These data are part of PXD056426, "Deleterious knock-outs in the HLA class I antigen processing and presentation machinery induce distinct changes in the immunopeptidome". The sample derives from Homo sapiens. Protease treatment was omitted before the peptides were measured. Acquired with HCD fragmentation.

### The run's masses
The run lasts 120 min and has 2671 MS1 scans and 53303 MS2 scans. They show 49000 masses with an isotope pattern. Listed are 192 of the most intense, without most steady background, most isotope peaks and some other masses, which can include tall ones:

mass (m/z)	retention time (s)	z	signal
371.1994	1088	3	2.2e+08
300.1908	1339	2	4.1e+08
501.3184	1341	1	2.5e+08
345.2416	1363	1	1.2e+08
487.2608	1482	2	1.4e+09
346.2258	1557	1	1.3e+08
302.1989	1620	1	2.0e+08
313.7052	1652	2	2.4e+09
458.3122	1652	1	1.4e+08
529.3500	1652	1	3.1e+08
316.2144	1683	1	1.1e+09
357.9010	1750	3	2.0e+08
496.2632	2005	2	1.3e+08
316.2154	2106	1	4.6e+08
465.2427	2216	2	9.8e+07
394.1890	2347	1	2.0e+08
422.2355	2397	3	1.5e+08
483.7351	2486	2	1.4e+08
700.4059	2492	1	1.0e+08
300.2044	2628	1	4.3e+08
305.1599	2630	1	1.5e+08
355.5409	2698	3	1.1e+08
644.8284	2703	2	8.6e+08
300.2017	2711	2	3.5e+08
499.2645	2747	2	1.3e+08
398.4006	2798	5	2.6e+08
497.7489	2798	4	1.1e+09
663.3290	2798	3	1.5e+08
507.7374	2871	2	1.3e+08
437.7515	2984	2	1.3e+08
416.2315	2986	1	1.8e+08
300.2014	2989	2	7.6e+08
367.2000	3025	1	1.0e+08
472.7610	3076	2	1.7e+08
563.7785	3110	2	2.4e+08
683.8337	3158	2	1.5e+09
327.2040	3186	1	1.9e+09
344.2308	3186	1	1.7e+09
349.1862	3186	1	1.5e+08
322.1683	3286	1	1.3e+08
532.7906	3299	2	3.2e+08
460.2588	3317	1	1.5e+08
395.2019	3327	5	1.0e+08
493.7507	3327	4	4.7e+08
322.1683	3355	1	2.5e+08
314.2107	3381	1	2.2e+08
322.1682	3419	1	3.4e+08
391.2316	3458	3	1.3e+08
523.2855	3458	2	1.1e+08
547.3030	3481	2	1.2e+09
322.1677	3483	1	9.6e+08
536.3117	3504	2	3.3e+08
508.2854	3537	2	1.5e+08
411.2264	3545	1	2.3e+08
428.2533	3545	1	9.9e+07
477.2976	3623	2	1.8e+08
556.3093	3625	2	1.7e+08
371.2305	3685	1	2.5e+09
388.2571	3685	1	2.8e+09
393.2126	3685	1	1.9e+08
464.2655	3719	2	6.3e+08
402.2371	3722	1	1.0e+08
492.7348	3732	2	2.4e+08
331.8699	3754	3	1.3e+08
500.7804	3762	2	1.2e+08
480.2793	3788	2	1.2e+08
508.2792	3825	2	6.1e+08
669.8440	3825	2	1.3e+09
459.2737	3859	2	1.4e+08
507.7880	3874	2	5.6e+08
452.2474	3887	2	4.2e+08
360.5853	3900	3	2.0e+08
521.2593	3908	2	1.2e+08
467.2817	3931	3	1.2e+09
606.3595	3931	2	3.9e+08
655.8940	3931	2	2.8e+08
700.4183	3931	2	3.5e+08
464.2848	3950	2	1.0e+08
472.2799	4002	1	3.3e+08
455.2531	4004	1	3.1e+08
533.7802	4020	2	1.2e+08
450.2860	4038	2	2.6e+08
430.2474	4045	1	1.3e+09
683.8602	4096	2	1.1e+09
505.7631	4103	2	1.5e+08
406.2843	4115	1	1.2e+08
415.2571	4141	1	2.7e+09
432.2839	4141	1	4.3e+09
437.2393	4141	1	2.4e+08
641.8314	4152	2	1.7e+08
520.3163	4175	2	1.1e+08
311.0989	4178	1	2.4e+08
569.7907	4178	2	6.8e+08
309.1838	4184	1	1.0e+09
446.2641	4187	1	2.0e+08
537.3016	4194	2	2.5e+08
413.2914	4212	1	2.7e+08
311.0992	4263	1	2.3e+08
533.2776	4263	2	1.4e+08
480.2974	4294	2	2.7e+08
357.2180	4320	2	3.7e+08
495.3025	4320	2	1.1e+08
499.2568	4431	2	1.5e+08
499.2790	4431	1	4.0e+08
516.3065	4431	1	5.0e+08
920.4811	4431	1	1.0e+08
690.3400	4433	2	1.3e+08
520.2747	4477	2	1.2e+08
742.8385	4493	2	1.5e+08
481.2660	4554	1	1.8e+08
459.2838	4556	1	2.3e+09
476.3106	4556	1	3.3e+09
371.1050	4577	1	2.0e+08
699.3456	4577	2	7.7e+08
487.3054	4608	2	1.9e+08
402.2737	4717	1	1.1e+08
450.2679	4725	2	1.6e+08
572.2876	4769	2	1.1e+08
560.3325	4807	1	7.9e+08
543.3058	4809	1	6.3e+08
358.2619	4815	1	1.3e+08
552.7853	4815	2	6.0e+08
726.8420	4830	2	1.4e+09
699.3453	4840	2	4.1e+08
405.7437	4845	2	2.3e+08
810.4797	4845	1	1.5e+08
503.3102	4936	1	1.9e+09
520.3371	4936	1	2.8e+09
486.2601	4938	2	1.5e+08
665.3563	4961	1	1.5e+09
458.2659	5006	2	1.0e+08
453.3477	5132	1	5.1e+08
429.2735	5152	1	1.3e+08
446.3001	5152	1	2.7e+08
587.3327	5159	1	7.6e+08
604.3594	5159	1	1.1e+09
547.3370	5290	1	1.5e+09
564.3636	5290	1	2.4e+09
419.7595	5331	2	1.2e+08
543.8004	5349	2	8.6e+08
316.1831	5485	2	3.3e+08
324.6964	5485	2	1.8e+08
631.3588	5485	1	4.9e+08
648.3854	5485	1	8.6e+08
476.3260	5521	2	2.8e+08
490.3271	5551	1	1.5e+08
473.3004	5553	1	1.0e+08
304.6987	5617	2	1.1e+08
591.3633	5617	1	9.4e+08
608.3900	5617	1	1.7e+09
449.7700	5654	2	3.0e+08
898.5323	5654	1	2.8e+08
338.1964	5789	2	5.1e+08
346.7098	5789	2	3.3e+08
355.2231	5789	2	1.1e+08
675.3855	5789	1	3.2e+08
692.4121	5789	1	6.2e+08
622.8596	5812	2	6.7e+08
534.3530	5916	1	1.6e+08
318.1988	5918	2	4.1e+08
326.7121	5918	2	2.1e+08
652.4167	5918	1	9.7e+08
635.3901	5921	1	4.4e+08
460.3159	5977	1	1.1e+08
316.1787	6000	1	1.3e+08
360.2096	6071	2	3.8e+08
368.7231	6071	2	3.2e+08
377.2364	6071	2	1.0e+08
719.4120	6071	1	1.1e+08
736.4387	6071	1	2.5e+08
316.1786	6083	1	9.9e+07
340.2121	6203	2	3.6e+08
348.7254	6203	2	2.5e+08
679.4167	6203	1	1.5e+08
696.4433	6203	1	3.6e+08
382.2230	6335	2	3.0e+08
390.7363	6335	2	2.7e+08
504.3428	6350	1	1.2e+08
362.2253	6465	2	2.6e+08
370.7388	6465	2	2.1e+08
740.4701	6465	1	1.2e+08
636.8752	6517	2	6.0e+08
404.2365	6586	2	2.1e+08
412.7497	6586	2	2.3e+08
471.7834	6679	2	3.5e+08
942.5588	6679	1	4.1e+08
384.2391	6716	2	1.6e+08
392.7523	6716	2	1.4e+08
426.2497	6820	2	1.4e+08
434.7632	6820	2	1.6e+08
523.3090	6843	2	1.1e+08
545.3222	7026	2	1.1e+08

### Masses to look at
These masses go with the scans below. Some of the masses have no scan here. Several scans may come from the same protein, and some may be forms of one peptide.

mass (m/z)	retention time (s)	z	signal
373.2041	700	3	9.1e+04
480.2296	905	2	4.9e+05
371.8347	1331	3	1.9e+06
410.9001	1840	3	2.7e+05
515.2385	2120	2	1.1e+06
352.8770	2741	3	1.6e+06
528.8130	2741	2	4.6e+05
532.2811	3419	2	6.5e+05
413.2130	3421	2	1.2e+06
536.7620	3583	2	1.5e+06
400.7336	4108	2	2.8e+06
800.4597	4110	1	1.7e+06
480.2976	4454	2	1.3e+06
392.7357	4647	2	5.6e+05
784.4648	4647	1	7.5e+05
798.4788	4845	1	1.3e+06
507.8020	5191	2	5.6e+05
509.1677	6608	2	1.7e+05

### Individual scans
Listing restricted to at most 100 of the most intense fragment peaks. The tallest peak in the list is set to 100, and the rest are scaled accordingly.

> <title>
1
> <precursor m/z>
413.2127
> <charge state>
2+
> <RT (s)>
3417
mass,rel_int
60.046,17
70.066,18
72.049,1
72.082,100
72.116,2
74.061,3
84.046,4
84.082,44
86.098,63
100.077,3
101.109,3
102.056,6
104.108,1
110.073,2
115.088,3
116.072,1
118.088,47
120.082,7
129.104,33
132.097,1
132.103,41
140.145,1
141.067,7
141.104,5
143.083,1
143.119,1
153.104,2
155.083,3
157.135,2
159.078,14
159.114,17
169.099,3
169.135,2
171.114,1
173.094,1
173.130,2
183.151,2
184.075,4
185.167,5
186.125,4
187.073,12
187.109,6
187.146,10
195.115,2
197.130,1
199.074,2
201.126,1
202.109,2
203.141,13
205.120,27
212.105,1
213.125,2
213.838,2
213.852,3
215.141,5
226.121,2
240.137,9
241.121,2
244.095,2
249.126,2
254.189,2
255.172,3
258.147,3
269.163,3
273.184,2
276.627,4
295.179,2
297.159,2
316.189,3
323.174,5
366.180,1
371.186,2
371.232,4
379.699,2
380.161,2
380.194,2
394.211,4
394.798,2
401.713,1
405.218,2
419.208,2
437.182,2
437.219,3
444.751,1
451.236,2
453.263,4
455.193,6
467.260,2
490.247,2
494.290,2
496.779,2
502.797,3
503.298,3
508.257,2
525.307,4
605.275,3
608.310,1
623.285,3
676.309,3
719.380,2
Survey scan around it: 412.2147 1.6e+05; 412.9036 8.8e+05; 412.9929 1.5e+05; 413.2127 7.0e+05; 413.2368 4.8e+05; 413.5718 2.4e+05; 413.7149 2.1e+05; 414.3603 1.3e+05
Leading candidate: GEGGPGPAAL (0.99)
Protein: 18S rRNA aminocarboxypropyltransferase (TSR3, Q9UJK0)
Marked peaks: 86.098 [immonium L/I], 132.103 [y(1)], 70.066 [immonium P], 159.078 [a(2)], 203.141 [y(2)], 187.073 [b(2)], 240.137 [int PAA], 102.056 [immonium E], 455.193 [b(6)], 323.174 [int PGPA], 371.232 [y(4)], 525.307 [y(6)], 394.211 [int PGPAA], 84.046 [immonium E-H2O], 605.275 [b(8)-H2O], 623.285 [b(8)], 676.309 [b(9)-H2O], 437.182 [b(6)-H2O], 380.161 [b(5)-H2O], 297.159 [int GPAA], 226.121 [int GPA], 244.095 [b(3)], 212.105 [int GGP]

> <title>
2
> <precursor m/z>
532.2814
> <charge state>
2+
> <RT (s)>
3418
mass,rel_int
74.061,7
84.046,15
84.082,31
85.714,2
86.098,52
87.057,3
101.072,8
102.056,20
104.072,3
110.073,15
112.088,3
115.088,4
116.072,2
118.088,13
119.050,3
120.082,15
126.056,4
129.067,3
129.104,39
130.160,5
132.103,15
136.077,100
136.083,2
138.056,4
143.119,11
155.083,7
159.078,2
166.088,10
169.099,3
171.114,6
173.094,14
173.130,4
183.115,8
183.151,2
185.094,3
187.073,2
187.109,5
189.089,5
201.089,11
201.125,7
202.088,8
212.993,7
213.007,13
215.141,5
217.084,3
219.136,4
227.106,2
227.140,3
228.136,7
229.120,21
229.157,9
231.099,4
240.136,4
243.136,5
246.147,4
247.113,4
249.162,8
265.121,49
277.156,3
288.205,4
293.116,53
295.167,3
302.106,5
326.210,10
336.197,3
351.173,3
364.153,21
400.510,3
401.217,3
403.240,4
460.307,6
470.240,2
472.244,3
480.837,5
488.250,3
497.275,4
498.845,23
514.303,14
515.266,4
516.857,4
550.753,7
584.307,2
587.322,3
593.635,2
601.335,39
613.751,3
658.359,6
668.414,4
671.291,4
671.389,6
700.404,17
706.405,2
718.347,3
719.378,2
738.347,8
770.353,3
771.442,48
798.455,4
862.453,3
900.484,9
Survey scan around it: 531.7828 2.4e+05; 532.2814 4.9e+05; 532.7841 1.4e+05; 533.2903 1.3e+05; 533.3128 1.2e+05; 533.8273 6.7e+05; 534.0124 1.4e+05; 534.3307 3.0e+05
Leading candidate: YEAVSPERL (0.99)
Protein: Mastermind-like protein 1 (MAML1, Q92585)
Marked peaks: 136.077 [immonium Y], 293.116 [b(2)], 86.098 [immonium L/I], 265.121 [a(2)], 771.442 [y(7)], 601.335 [y(5)], 364.153 [b(3)], 102.056 [immonium E], 700.404 [y(6)], 132.103 [y(1)], 84.046 [immonium E-H2O], 514.303 [y(4)], 173.094 [int EA-CO], 201.089 [int EA], 143.119 [int AV-CO], 900.484 [y(8)], 171.114 [int AV], 187.109 [int VS], 288.205 [y(2)], 497.275 [y(4)-NH3], 112.088 [immonium R-NH3], 185.094 [int SP], 169.099 [int VS-H2O], 584.307 [y(5)-NH3], 470.240 [int SPER], 227.106 [int PE]

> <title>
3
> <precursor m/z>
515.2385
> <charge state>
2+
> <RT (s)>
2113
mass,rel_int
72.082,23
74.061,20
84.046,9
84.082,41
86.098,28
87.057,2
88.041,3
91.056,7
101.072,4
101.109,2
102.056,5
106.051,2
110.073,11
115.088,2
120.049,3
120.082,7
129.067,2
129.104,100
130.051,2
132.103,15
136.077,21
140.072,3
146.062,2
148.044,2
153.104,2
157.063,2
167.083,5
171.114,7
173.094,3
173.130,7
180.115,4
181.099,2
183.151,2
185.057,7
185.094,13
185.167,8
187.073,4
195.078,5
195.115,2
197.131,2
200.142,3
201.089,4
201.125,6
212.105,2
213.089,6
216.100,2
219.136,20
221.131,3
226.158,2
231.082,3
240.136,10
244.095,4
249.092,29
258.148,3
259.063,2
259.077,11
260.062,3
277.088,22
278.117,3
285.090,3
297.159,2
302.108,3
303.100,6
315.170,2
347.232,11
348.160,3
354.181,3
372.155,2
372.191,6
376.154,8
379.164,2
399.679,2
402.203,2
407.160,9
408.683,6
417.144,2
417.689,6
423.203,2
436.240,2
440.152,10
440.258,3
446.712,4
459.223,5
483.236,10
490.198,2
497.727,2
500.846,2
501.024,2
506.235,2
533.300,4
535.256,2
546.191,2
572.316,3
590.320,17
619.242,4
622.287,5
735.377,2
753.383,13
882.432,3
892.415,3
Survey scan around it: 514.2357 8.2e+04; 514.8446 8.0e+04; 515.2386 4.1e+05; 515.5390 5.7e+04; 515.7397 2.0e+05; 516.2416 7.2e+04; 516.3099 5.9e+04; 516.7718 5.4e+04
Leading candidate: M[+15.9949]EYGGEKSL (0.99)
Protein: Lymphokine-activated killer T-cell-originated protein kinase (PBK, Q96KB5)
Marked peaks: 84.082 [immonium K-NH3], 249.092 [a(2)], 86.098 [immonium L/I], 277.088 [b(2)], 136.077 [immonium Y], 219.136 [y(2)], 590.320 [y(6)], 132.103 [y(1)], 753.383 [y(7)], 259.077 [b(2)-H2O], 347.232 [y(3)], 483.236 [precursor-CH4SO²⁺], 440.152 [b(3)], 84.046 [immonium E-H2O], 407.160 [int EYGG], 376.154 [b(3)-CH4SO], 213.089 [b(2)-CH4SO], 201.125 [y(2)-H2O], 372.191 [int GGEK], 102.056 [immonium E], 533.300 [y(5)], 619.242 [b(6)-CH4SO], 244.095 [int GGE], 258.148 [y(5)-H2O²⁺], 120.049 [a(1)], 278.117 [int YGG], 882.432 [y(8)], 297.159 [int GEK-H2O], 402.203 [int GEKS], 315.170 [int GEK], 735.377 [y(7)-H2O], 101.109 [immonium K], 490.198 [b(5)-CH4SO], 506.235 [precursor-H2O²⁺]

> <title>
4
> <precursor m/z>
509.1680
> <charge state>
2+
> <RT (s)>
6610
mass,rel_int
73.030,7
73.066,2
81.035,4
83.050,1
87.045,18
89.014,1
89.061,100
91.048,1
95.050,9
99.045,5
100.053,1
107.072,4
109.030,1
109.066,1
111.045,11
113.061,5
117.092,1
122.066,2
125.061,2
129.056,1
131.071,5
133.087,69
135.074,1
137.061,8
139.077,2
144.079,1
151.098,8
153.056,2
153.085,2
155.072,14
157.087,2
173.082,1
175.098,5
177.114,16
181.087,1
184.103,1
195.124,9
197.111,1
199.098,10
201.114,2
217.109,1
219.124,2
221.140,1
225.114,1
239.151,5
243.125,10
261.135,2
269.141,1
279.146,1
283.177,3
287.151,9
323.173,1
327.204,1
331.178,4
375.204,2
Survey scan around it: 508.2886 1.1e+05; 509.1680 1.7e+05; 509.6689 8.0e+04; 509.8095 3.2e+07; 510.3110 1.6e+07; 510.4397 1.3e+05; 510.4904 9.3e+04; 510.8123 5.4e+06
Leading candidate: none found

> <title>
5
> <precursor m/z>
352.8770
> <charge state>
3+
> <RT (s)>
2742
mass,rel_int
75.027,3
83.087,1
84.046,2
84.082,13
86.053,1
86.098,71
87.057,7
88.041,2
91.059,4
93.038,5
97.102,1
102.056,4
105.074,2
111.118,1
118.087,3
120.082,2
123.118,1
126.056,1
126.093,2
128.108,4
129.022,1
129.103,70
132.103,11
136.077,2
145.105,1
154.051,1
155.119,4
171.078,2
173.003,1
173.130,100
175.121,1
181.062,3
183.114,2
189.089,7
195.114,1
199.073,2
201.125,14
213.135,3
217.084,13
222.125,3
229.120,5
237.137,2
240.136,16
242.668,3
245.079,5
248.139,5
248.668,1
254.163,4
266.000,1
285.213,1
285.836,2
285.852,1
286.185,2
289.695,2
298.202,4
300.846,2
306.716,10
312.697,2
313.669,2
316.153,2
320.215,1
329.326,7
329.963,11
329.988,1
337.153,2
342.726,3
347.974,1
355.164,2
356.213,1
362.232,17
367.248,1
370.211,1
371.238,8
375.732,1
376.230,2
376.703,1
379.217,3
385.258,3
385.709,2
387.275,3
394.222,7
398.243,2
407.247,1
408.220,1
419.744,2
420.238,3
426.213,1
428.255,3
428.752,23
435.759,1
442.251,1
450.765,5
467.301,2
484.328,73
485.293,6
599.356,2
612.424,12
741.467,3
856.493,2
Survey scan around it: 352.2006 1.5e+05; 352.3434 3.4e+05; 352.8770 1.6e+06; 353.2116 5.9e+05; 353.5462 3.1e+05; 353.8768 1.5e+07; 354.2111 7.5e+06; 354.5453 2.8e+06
Leading candidate: SLDEKPRIV (0.99)
Protein: Heat shock protein 105 kDa (HSPH1, Q92598)
Marked peaks: 173.130 [a(2)], 484.328 [y(4)], 86.098 [immonium L/I], 428.752 [y(7)²⁺], 362.232 [y(6)-H2O²⁺], 201.125 [b(2)], 84.082 [immonium K-NH3], 217.084 [int DE-CO], 612.424 [y(5)], 306.716 [y(5)²⁺], 371.238 [y(6)²⁺], 485.293 [y(8)²⁺], 229.120 [int LD], 245.079 [int DE], 298.202 [y(5)-NH3²⁺], 102.056 [immonium E], 254.163 [int PR], 420.238 [y(7)-NH3²⁺], 118.087 [y(1)], 387.275 [y(3)], 741.467 [y(6)], 242.668 [y(4)²⁺], 84.046 [immonium E-H2O], 467.301 [y(4)-NH3], 316.153 [b(3)], 88.041 [immonium D], 856.493 [y(7)], 183.114 [b(2)-H2O], 419.744 [y(7)-H2O²⁺], 367.248 [int PRI]

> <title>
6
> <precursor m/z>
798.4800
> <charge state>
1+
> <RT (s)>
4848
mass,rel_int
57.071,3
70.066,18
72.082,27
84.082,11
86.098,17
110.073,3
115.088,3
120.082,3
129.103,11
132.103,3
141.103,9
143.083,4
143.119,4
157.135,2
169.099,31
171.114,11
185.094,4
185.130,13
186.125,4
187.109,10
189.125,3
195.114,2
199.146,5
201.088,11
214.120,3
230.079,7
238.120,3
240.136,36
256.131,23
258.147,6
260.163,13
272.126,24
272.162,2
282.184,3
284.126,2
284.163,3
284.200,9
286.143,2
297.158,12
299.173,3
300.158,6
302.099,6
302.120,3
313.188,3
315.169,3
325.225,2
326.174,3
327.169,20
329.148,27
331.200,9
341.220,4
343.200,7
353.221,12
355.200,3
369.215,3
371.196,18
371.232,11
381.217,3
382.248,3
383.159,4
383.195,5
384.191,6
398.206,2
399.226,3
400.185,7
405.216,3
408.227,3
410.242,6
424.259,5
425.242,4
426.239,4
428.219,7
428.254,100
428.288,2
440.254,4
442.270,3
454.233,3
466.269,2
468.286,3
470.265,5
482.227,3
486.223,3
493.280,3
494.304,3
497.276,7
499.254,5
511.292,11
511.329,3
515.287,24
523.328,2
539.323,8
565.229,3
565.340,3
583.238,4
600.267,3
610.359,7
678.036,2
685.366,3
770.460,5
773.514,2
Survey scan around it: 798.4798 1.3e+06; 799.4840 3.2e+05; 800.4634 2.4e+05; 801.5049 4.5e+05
Leading candidate: VSAIPAALG (0.60); else LGSLPAAGL (0.20); else GILSPAQL (0.05)
Marked peaks for the leading candidate: 428.254 [y(5)], 240.136 [int PAA], 72.082 [immonium V], 70.066 [immonium P], 86.098 [immonium L/I], 260.163 [y(3)], 353.221 [b(4)-H2O], 371.232 [b(4)], 171.114 [y(2)-H2O], 187.109 [b(2)], 331.200 [y(4)], 539.323 [b(6)], 610.359 [b(7)], 258.147 [b(3)], 189.125 [y(2)], 282.184 [int AIP], 511.329 [a(6)], 313.188 [y(4)-H2O], 468.286 [b(5)], 369.215 [int SAIP], 272.162 [int SAI]

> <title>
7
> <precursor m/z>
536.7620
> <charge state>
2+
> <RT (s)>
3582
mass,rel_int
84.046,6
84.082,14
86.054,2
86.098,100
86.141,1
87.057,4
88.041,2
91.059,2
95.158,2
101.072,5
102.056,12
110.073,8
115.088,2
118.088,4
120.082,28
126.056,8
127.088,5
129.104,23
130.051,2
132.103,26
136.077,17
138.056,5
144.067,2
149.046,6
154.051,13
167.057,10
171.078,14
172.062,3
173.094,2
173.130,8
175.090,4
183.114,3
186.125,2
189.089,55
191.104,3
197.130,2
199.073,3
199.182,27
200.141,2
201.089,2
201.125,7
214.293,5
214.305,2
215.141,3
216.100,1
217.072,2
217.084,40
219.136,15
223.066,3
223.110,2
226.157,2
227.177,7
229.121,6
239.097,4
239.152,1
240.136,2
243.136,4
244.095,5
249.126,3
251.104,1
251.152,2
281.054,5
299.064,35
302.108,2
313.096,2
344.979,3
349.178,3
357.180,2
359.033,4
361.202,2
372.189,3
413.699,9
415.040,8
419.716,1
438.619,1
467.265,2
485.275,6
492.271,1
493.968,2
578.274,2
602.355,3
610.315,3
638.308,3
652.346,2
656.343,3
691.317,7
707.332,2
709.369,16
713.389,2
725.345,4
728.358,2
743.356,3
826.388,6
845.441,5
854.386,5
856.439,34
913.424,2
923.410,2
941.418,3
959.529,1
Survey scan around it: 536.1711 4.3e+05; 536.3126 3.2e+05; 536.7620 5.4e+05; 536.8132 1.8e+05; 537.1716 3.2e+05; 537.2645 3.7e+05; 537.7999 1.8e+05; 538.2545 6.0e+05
Leading candidate: SEFGRNYSL (0.99)
Protein: E3 SUMO-protein ligase PIAS3 (PIAS3, Q9Y6X2)
Marked peaks: 86.098 [immonium L/I], 189.089 [a(2)], 217.084 [b(2)], 856.439 [y(7)], 120.082 [immonium F], 132.103 [y(1)], 136.077 [immonium Y], 709.369 [y(6)], 219.136 [y(2)], 102.056 [immonium E], 201.125 [y(2)-H2O], 691.317 [b(6)], 84.046 [immonium E-H2O], 826.388 [a(7)], 854.386 [b(7)], 87.057 [immonium N], 199.073 [b(2)-H2O], 941.418 [b(8)], 913.424 [a(8)], 923.410 [b(8)-H2O], 361.202 [int FGR], 652.346 [y(5)], 223.110 [int YS-CO], 419.716 [y(7)-H2O²⁺], 251.104 [int YS]

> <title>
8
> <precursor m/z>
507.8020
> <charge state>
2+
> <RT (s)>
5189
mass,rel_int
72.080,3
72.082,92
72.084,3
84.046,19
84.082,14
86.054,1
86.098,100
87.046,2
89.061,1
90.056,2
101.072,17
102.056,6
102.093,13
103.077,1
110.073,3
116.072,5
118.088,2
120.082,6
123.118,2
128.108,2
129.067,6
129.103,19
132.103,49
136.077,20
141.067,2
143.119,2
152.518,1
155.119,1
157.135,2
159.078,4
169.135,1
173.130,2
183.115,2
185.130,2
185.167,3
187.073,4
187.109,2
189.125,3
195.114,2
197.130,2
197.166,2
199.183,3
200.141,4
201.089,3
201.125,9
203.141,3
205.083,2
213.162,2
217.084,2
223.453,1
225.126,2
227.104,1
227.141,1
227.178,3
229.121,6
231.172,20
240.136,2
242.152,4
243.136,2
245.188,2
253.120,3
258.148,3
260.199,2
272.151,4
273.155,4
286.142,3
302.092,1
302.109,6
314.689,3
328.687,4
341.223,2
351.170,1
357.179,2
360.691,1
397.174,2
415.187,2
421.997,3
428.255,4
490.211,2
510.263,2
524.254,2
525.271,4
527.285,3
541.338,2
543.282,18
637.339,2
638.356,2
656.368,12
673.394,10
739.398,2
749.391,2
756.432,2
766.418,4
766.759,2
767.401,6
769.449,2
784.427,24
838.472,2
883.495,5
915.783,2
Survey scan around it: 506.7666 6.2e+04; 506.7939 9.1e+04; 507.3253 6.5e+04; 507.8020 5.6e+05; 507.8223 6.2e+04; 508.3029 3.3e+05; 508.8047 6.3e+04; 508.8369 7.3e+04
Leading candidate: KEGLDLQVL (0.99)
Protein: Calsyntenin-1 (CLSTN1, O94985)
Marked peaks: 86.098 [immonium L/I], 132.103 [y(1)], 784.427 [b(7)], 231.172 [y(2)], 84.046 [immonium E-H2O], 543.282 [b(5)], 101.072 [immonium Q], 84.082 [immonium K-NH3], 656.368 [b(6)], 102.056 [immonium E], 767.401 [b(7)-NH3], 883.495 [b(8)], 328.687 [b(6)²⁺], 525.271 [b(5)-H2O], 428.255 [b(4)], 766.418 [b(7)-H2O], 72.080 [immonium V], 258.148 [b(2)], 286.142 [int GLD], 213.162 [y(2)-H2O], 240.136 [b(2)-H2O], 638.356 [b(6)-H2O], 357.179 [int DLQ], 341.223 [y(3)-H2O], 756.432 [a(7)], 415.187 [int EGLD]

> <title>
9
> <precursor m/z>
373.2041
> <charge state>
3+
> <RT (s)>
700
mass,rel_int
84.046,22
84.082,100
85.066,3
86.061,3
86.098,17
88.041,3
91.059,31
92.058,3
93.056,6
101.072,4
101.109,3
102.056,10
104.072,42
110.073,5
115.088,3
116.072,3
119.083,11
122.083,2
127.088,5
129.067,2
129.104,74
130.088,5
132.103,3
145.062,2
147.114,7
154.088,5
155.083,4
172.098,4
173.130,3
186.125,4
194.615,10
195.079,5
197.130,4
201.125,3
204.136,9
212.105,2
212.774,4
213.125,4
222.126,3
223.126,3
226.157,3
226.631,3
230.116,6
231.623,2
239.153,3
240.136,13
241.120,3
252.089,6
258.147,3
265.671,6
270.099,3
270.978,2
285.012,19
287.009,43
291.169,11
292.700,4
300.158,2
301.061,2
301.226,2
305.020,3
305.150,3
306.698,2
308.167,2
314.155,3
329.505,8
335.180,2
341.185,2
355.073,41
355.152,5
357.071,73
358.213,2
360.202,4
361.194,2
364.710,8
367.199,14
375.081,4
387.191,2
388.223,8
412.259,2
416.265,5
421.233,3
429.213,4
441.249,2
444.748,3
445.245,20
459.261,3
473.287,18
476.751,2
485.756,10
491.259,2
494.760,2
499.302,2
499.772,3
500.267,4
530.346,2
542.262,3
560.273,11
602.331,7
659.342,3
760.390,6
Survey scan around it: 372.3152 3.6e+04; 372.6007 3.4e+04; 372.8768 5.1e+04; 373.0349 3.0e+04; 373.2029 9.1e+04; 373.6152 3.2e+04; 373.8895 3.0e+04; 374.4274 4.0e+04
Leading candidate: TQKTVDGPSGK (0.99)
Protein: Glyceraldehyde-3-phosphate dehydrogenase (GAPDH, P04406)
Marked peaks: 84.082 [immonium K-NH3], 129.104 [y(1)-H2O], 84.046 [immonium Q-NH3], 445.245 [y(5)], 367.199 [precursor-H2O³⁺], 291.169 [y(3)], 560.273 [y(6)], 194.615 [y(4)²⁺], 204.136 [y(2)], 388.223 [y(4)], 147.114 [y(1)], 230.116 [b(2)], 760.390 [y(8)], 130.088 [y(1)-NH3], 500.267 [y(10)-NH3²⁺], 101.072 [immonium Q], 186.125 [y(2)-H2O], 88.041 [immonium D], 444.748 [y(9)²⁺], 499.772 [y(10)-H2O²⁺], 659.342 [y(7)], 101.109 [immonium K], 223.126 [y(5)²⁺], 459.261 [b(4)], 542.262 [y(6)-H2O], 441.249 [b(4)-H2O], 341.185 [b(3)-NH3], 212.105 [b(2)-H2O], 358.213 [b(3)]

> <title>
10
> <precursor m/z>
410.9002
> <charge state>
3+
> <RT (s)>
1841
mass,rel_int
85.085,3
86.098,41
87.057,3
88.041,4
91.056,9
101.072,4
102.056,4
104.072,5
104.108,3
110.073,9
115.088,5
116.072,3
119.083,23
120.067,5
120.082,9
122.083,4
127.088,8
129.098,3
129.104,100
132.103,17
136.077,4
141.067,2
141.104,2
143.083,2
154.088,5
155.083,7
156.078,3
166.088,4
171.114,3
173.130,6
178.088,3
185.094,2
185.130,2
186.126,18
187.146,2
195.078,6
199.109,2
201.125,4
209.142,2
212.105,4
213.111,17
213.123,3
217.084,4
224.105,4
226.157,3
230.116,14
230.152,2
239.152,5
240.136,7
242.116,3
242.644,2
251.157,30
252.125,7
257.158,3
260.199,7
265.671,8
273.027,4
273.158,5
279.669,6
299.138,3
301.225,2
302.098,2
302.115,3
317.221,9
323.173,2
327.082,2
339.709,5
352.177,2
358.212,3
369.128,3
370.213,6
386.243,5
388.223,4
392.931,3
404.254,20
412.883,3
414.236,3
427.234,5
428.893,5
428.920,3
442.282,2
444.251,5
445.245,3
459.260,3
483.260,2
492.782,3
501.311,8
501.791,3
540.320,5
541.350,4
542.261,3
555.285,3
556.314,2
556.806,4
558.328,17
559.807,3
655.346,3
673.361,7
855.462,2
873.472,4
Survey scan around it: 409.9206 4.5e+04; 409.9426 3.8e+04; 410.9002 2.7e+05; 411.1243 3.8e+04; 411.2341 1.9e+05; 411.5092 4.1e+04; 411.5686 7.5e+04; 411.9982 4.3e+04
Relative to scan 9, the neutral mass is about 113.09 Da heavier. The peaks in common include scan 9's b(2), b(3) and b(4). Moved by the same mass, divided by the ion's charge: that scan's y(1) to 260.199 (y(2) here), y(2) to 317.221 (y(3) here), y(3) to 404.254 (y(4) here), y(4) to 501.311 (y(5) here), y(4)²⁺ to 251.157 (y(5)²⁺ here).
Leading candidate: TQKTVDGPSGKL (0.99)
Protein: Glyceraldehyde-3-phosphate dehydrogenase (GAPDH, P04406)
Marked peaks: 86.098 [immonium L/I], 251.157 [y(5)²⁺], 404.254 [y(4)], 132.103 [y(1)], 558.328 [b(5)], 230.116 [b(2)], 317.221 [y(3)], 501.311 [y(5)], 673.361 [b(6)], 260.199 [y(2)], 279.669 [b(5)²⁺], 370.213 [int PSGK], 540.320 [b(5)-H2O], 444.251 [int KTVD], 386.243 [y(4)-H2O], 273.158 [int SGK], 101.072 [immonium Q], 873.472 [y(9)], 212.105 [b(2)-H2O], 224.105 [int GPS-H2O], 556.806 [y(11)-NH3²⁺], 88.041 [immonium D], 299.138 [int GPSG], 242.116 [int GPS], 459.260 [b(4)], 358.212 [b(3)], 655.346 [b(6)-H2O], 556.314 [y(11)-H2O²⁺], 242.644 [y(5)-NH3²⁺], 855.462 [y(9)-H2O]

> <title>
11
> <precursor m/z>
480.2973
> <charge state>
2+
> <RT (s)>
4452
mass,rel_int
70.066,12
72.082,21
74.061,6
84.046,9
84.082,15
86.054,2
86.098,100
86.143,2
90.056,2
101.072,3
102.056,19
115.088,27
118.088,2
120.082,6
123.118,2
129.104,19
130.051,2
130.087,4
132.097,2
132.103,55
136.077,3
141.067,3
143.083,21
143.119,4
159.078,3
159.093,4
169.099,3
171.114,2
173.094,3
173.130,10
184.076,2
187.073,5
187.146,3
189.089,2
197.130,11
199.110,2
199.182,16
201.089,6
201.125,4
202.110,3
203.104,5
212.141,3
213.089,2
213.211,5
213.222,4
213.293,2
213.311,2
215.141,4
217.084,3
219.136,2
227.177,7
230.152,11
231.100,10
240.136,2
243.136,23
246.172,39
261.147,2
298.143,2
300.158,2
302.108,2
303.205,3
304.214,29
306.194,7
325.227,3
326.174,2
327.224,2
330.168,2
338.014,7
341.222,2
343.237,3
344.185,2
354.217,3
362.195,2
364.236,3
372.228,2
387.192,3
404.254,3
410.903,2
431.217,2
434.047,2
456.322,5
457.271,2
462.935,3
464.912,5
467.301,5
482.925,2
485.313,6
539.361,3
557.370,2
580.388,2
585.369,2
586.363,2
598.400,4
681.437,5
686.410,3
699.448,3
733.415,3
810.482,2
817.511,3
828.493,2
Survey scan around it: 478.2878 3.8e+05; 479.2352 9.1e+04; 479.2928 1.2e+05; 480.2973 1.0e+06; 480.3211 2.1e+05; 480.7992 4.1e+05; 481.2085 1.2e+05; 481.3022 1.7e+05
Leading candidate: AATKILTEL (0.99)
Protein: MAP7 domain-containing protein 3 (MAP7D3, Q8IWC1)
Marked peaks: 86.098 [immonium L/I], 132.103 [y(1)], 115.088 [a(2)], 243.136 [y(2)-H2O], 143.083 [b(2)], 102.056 [immonium E], 84.082 [immonium K-NH3], 84.046 [immonium E-H2O], 74.061 [immonium T], 485.313 [b(5)], 467.301 [b(5)-H2O], 681.437 [b(7)-H2O], 456.322 [int TKIL], 598.400 [b(6)], 343.237 [int TKI], 354.217 [b(4)-H2O], 817.511 [y(7)], 325.227 [int TKI-H2O], 699.448 [b(7)], 810.482 [b(8)-H2O], 828.493 [b(8)], 457.271 [y(4)-H2O], 580.388 [b(6)-H2O], 344.185 [y(3)-H2O], 261.147 [y(2)], 362.195 [y(3)], 341.222 [b(7)-H2O²⁺], 372.228 [b(4)]

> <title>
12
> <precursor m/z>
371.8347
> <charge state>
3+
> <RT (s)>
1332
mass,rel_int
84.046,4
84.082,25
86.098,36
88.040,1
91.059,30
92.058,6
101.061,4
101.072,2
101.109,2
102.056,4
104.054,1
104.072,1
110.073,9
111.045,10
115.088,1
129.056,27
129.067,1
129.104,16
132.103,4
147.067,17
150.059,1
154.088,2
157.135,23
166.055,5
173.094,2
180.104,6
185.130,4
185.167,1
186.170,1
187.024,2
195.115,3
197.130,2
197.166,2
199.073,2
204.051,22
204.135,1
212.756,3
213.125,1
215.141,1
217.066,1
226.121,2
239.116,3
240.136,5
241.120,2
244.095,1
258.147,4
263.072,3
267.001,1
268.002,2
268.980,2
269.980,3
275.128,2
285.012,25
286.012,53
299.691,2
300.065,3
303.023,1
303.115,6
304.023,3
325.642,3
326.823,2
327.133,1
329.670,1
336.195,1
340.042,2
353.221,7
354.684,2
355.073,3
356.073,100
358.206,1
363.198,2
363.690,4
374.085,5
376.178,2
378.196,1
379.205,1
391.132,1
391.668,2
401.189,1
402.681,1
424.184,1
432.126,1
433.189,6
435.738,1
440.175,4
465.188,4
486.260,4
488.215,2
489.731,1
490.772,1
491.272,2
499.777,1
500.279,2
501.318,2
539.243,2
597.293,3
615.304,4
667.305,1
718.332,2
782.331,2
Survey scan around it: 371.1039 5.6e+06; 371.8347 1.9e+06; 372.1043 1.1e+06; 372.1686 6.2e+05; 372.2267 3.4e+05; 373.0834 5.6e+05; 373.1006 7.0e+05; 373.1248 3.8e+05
Leading candidate: none found

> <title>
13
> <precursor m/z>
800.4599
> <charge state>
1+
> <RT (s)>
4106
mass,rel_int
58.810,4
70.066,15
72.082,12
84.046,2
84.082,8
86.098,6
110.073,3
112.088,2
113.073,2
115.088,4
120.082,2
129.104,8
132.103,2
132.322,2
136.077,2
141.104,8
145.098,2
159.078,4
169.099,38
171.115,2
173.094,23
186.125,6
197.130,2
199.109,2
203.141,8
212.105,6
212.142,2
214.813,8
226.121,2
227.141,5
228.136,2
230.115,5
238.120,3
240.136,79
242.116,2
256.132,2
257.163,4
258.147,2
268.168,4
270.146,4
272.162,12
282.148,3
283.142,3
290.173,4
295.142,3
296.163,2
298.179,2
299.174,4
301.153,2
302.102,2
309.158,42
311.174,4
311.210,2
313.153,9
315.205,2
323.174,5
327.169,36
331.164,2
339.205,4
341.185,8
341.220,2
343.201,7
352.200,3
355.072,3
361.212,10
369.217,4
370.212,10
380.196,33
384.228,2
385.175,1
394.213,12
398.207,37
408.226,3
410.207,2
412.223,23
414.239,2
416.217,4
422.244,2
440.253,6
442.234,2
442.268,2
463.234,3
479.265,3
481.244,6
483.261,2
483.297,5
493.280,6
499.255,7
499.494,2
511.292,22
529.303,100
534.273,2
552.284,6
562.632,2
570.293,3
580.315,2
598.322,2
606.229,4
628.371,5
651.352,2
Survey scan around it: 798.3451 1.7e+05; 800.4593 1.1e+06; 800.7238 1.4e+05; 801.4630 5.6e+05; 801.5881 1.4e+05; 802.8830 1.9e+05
Leading candidate: TAVPAASAL (0.98)
Protein: Armadillo-like helical domain-containing protein 4 (ARMH4, Q86TY3)
Marked peaks: 529.303 [y(6)], 240.136 [int PAA], 398.207 [int PAASA], 327.169 [int PAAS], 173.094 [b(2)], 511.292 [b(6)], 70.066 [immonium P], 72.082 [immonium V], 272.162 [b(3)], 361.212 [y(4)], 203.141 [y(2)], 343.201 [y(4)-H2O], 493.280 [b(6)-H2O], 212.105 [int AAS-H2O], 86.098 [immonium L/I], 440.253 [b(5)], 230.115 [int AAS], 483.297 [a(6)], 628.371 [y(7)], 339.205 [int AVPA], 369.217 [b(4)], 268.168 [int AVP], 290.173 [y(3)], 598.322 [b(7)], 301.153 [int AASA], 422.244 [b(5)-H2O], 580.315 [b(7)-H2O], 145.098 [a(2)], 414.239 [y(5)-H2O], 651.352 [b(8)-H2O], 341.220 [a(4)], 132.103 [y(1)]

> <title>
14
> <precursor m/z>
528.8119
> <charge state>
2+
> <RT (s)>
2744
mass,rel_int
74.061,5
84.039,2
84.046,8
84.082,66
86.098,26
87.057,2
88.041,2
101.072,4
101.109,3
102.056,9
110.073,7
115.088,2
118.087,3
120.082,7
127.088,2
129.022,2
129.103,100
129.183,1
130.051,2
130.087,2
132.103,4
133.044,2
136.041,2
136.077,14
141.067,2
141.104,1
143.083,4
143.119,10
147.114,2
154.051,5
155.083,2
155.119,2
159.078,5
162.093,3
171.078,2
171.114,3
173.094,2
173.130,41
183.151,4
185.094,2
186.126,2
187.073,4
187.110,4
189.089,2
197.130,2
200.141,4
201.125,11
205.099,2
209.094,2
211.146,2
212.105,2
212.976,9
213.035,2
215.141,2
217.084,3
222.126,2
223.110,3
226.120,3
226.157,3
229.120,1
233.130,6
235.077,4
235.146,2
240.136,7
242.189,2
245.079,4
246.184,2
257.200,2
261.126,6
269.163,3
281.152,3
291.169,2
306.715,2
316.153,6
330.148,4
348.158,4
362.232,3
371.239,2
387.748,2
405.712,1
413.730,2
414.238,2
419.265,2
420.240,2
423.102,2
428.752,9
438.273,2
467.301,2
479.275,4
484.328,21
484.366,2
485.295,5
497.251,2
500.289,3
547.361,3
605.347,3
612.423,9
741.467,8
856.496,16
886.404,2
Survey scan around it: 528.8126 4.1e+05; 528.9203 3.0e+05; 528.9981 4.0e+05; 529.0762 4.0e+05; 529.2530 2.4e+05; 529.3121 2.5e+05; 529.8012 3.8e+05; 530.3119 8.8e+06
The same neutral mass as scan 5, in a different charge state and at about the same time. The peaks in common include that scan's y(4), y(5), y(5)²⁺, y(6), y(6)²⁺, y(7), y(7)²⁺ and y(8)²⁺.
Leading candidate: SLDEKPRIV (0.99)
Protein: Heat shock protein 105 kDa (HSPH1, Q92598)
Marked peaks: 84.082 [immonium K-NH3], 173.130 [a(2)], 86.098 [immonium L/I], 484.328 [y(4)], 856.496 [y(7)], 201.125 [b(2)], 102.056 [immonium E], 428.752 [y(7)²⁺], 612.423 [y(5)], 741.467 [y(6)], 84.046 [immonium E-H2O], 316.153 [b(3)], 485.295 [y(8)²⁺], 118.087 [y(1)], 362.232 [y(6)-H2O²⁺], 101.109 [immonium K], 371.239 [y(6)²⁺], 467.301 [y(4)-NH3], 88.041 [immonium D], 306.715 [y(5)²⁺], 413.730 [b(7)²⁺], 414.238 [b(7)²⁺ M+1], 420.240 [y(7)-NH3²⁺]

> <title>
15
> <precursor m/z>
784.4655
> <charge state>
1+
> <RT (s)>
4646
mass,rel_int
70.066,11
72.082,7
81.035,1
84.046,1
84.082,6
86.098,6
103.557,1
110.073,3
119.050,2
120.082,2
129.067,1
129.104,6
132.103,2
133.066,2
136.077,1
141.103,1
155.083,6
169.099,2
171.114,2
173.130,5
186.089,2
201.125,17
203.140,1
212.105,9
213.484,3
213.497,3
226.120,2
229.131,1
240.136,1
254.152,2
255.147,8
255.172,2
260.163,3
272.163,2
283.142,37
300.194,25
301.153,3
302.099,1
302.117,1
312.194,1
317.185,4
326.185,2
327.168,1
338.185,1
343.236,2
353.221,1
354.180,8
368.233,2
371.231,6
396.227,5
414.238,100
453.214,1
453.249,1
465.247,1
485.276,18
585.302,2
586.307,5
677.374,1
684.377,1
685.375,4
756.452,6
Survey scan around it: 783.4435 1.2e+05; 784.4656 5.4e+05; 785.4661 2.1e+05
Leading candidate: SIVAPGGAL (0.99)
Protein: E3 SUMO-protein ligase PIAS3 (PIAS3, Q9Y6X2)
Marked peaks: 414.238 [y(5)], 283.142 [int APGG], 300.194 [b(3)], 485.276 [y(6)], 201.125 [b(2)], 70.066 [immonium P], 212.105 [int PGG], 72.082 [immonium V], 371.231 [b(4)], 155.083 [int PG], 86.098 [immonium L/I], 173.130 [a(2)], 317.185 [y(4)], 260.163 [y(3)], 169.099 [int AP], 132.103 [y(1)], 186.089 [int GGA], 171.114 [int VA], 226.120 [int APG], 343.236 [a(4)], 203.140 [y(2)], 129.067 [int GA], 141.103 [int AP-CO], 353.221 [b(4)-H2O]

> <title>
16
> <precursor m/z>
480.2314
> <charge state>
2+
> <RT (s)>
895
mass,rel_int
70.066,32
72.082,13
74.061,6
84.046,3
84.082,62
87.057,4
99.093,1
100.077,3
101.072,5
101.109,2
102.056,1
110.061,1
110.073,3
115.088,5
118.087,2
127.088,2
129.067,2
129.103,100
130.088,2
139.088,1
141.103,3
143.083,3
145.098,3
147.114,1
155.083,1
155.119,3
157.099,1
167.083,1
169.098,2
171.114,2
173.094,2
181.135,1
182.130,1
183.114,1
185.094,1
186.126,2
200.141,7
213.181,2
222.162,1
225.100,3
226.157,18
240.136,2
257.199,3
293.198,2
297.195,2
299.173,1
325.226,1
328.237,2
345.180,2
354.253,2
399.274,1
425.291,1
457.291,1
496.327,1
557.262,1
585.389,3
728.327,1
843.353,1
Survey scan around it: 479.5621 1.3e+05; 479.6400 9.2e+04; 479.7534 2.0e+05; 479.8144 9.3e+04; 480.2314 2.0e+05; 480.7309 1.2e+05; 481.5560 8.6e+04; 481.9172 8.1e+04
Leading candidate: KESPDGNNV (0.98)
Protein: Histone acetyltransferase KAT8 (KAT8, Q9H7Z6)
Marked peaks: 84.082 [immonium K-NH3], 70.066 [immonium P], 72.082 [immonium V], 87.057 [immonium N], 84.046 [immonium E-H2O], 100.077 [y(1)-H2O], 118.087 [y(1)], 101.109 [a(1)], 240.136 [b(2)-H2O], 345.180 [b(3)], 557.262 [b(5)], 728.327 [b(7)], 102.056 [immonium E]

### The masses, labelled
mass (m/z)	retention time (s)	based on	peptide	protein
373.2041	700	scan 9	TQKTVDGPSGK	GAPDH
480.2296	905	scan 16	KESPDGNNV	KAT8
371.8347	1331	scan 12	not assigned	-
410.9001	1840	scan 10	TQKTVDGPSGKL	GAPDH
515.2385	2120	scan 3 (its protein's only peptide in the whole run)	M[+15.9949]EYGGEKSL	PBK (rests on one peptide)
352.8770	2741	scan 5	SLDEKPRIV	HSPH1
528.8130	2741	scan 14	SLDEKPRIV	HSPH1
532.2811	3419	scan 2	YEAVSPERL	MAML1
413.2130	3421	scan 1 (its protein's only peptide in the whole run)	GEGGPGPAAL	TSR3 (rests on one peptide)
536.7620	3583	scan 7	SEFGRNYSL	PIAS3
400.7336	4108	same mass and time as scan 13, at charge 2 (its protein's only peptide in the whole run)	TAVPAASAL	ARMH4 (rests on one peptide)
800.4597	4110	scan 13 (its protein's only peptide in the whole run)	TAVPAASAL	ARMH4 (rests on one peptide)
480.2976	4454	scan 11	AATKILTEL	MAP7D3
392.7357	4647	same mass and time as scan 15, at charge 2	SIVAPGGAL	PIAS3
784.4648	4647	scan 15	SIVAPGGAL	PIAS3
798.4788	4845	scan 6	VSAIPAALG (uncertain)	-
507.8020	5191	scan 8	KEGLDLQVL	CLSTN1
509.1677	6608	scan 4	not assigned	-

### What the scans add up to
- Scans 7 and 15: 2 peptides of E3 SUMO-protein ligase PIAS3 (PIAS3, Q9Y6X2). These scans cover residues 264-272 and 595-603 of its 628 residues.
- Scans 9 and 10: 2 peptides of Glyceraldehyde-3-phosphate dehydrogenase (GAPDH, P04406). These scans cover residues 184-195 of its 335 residues.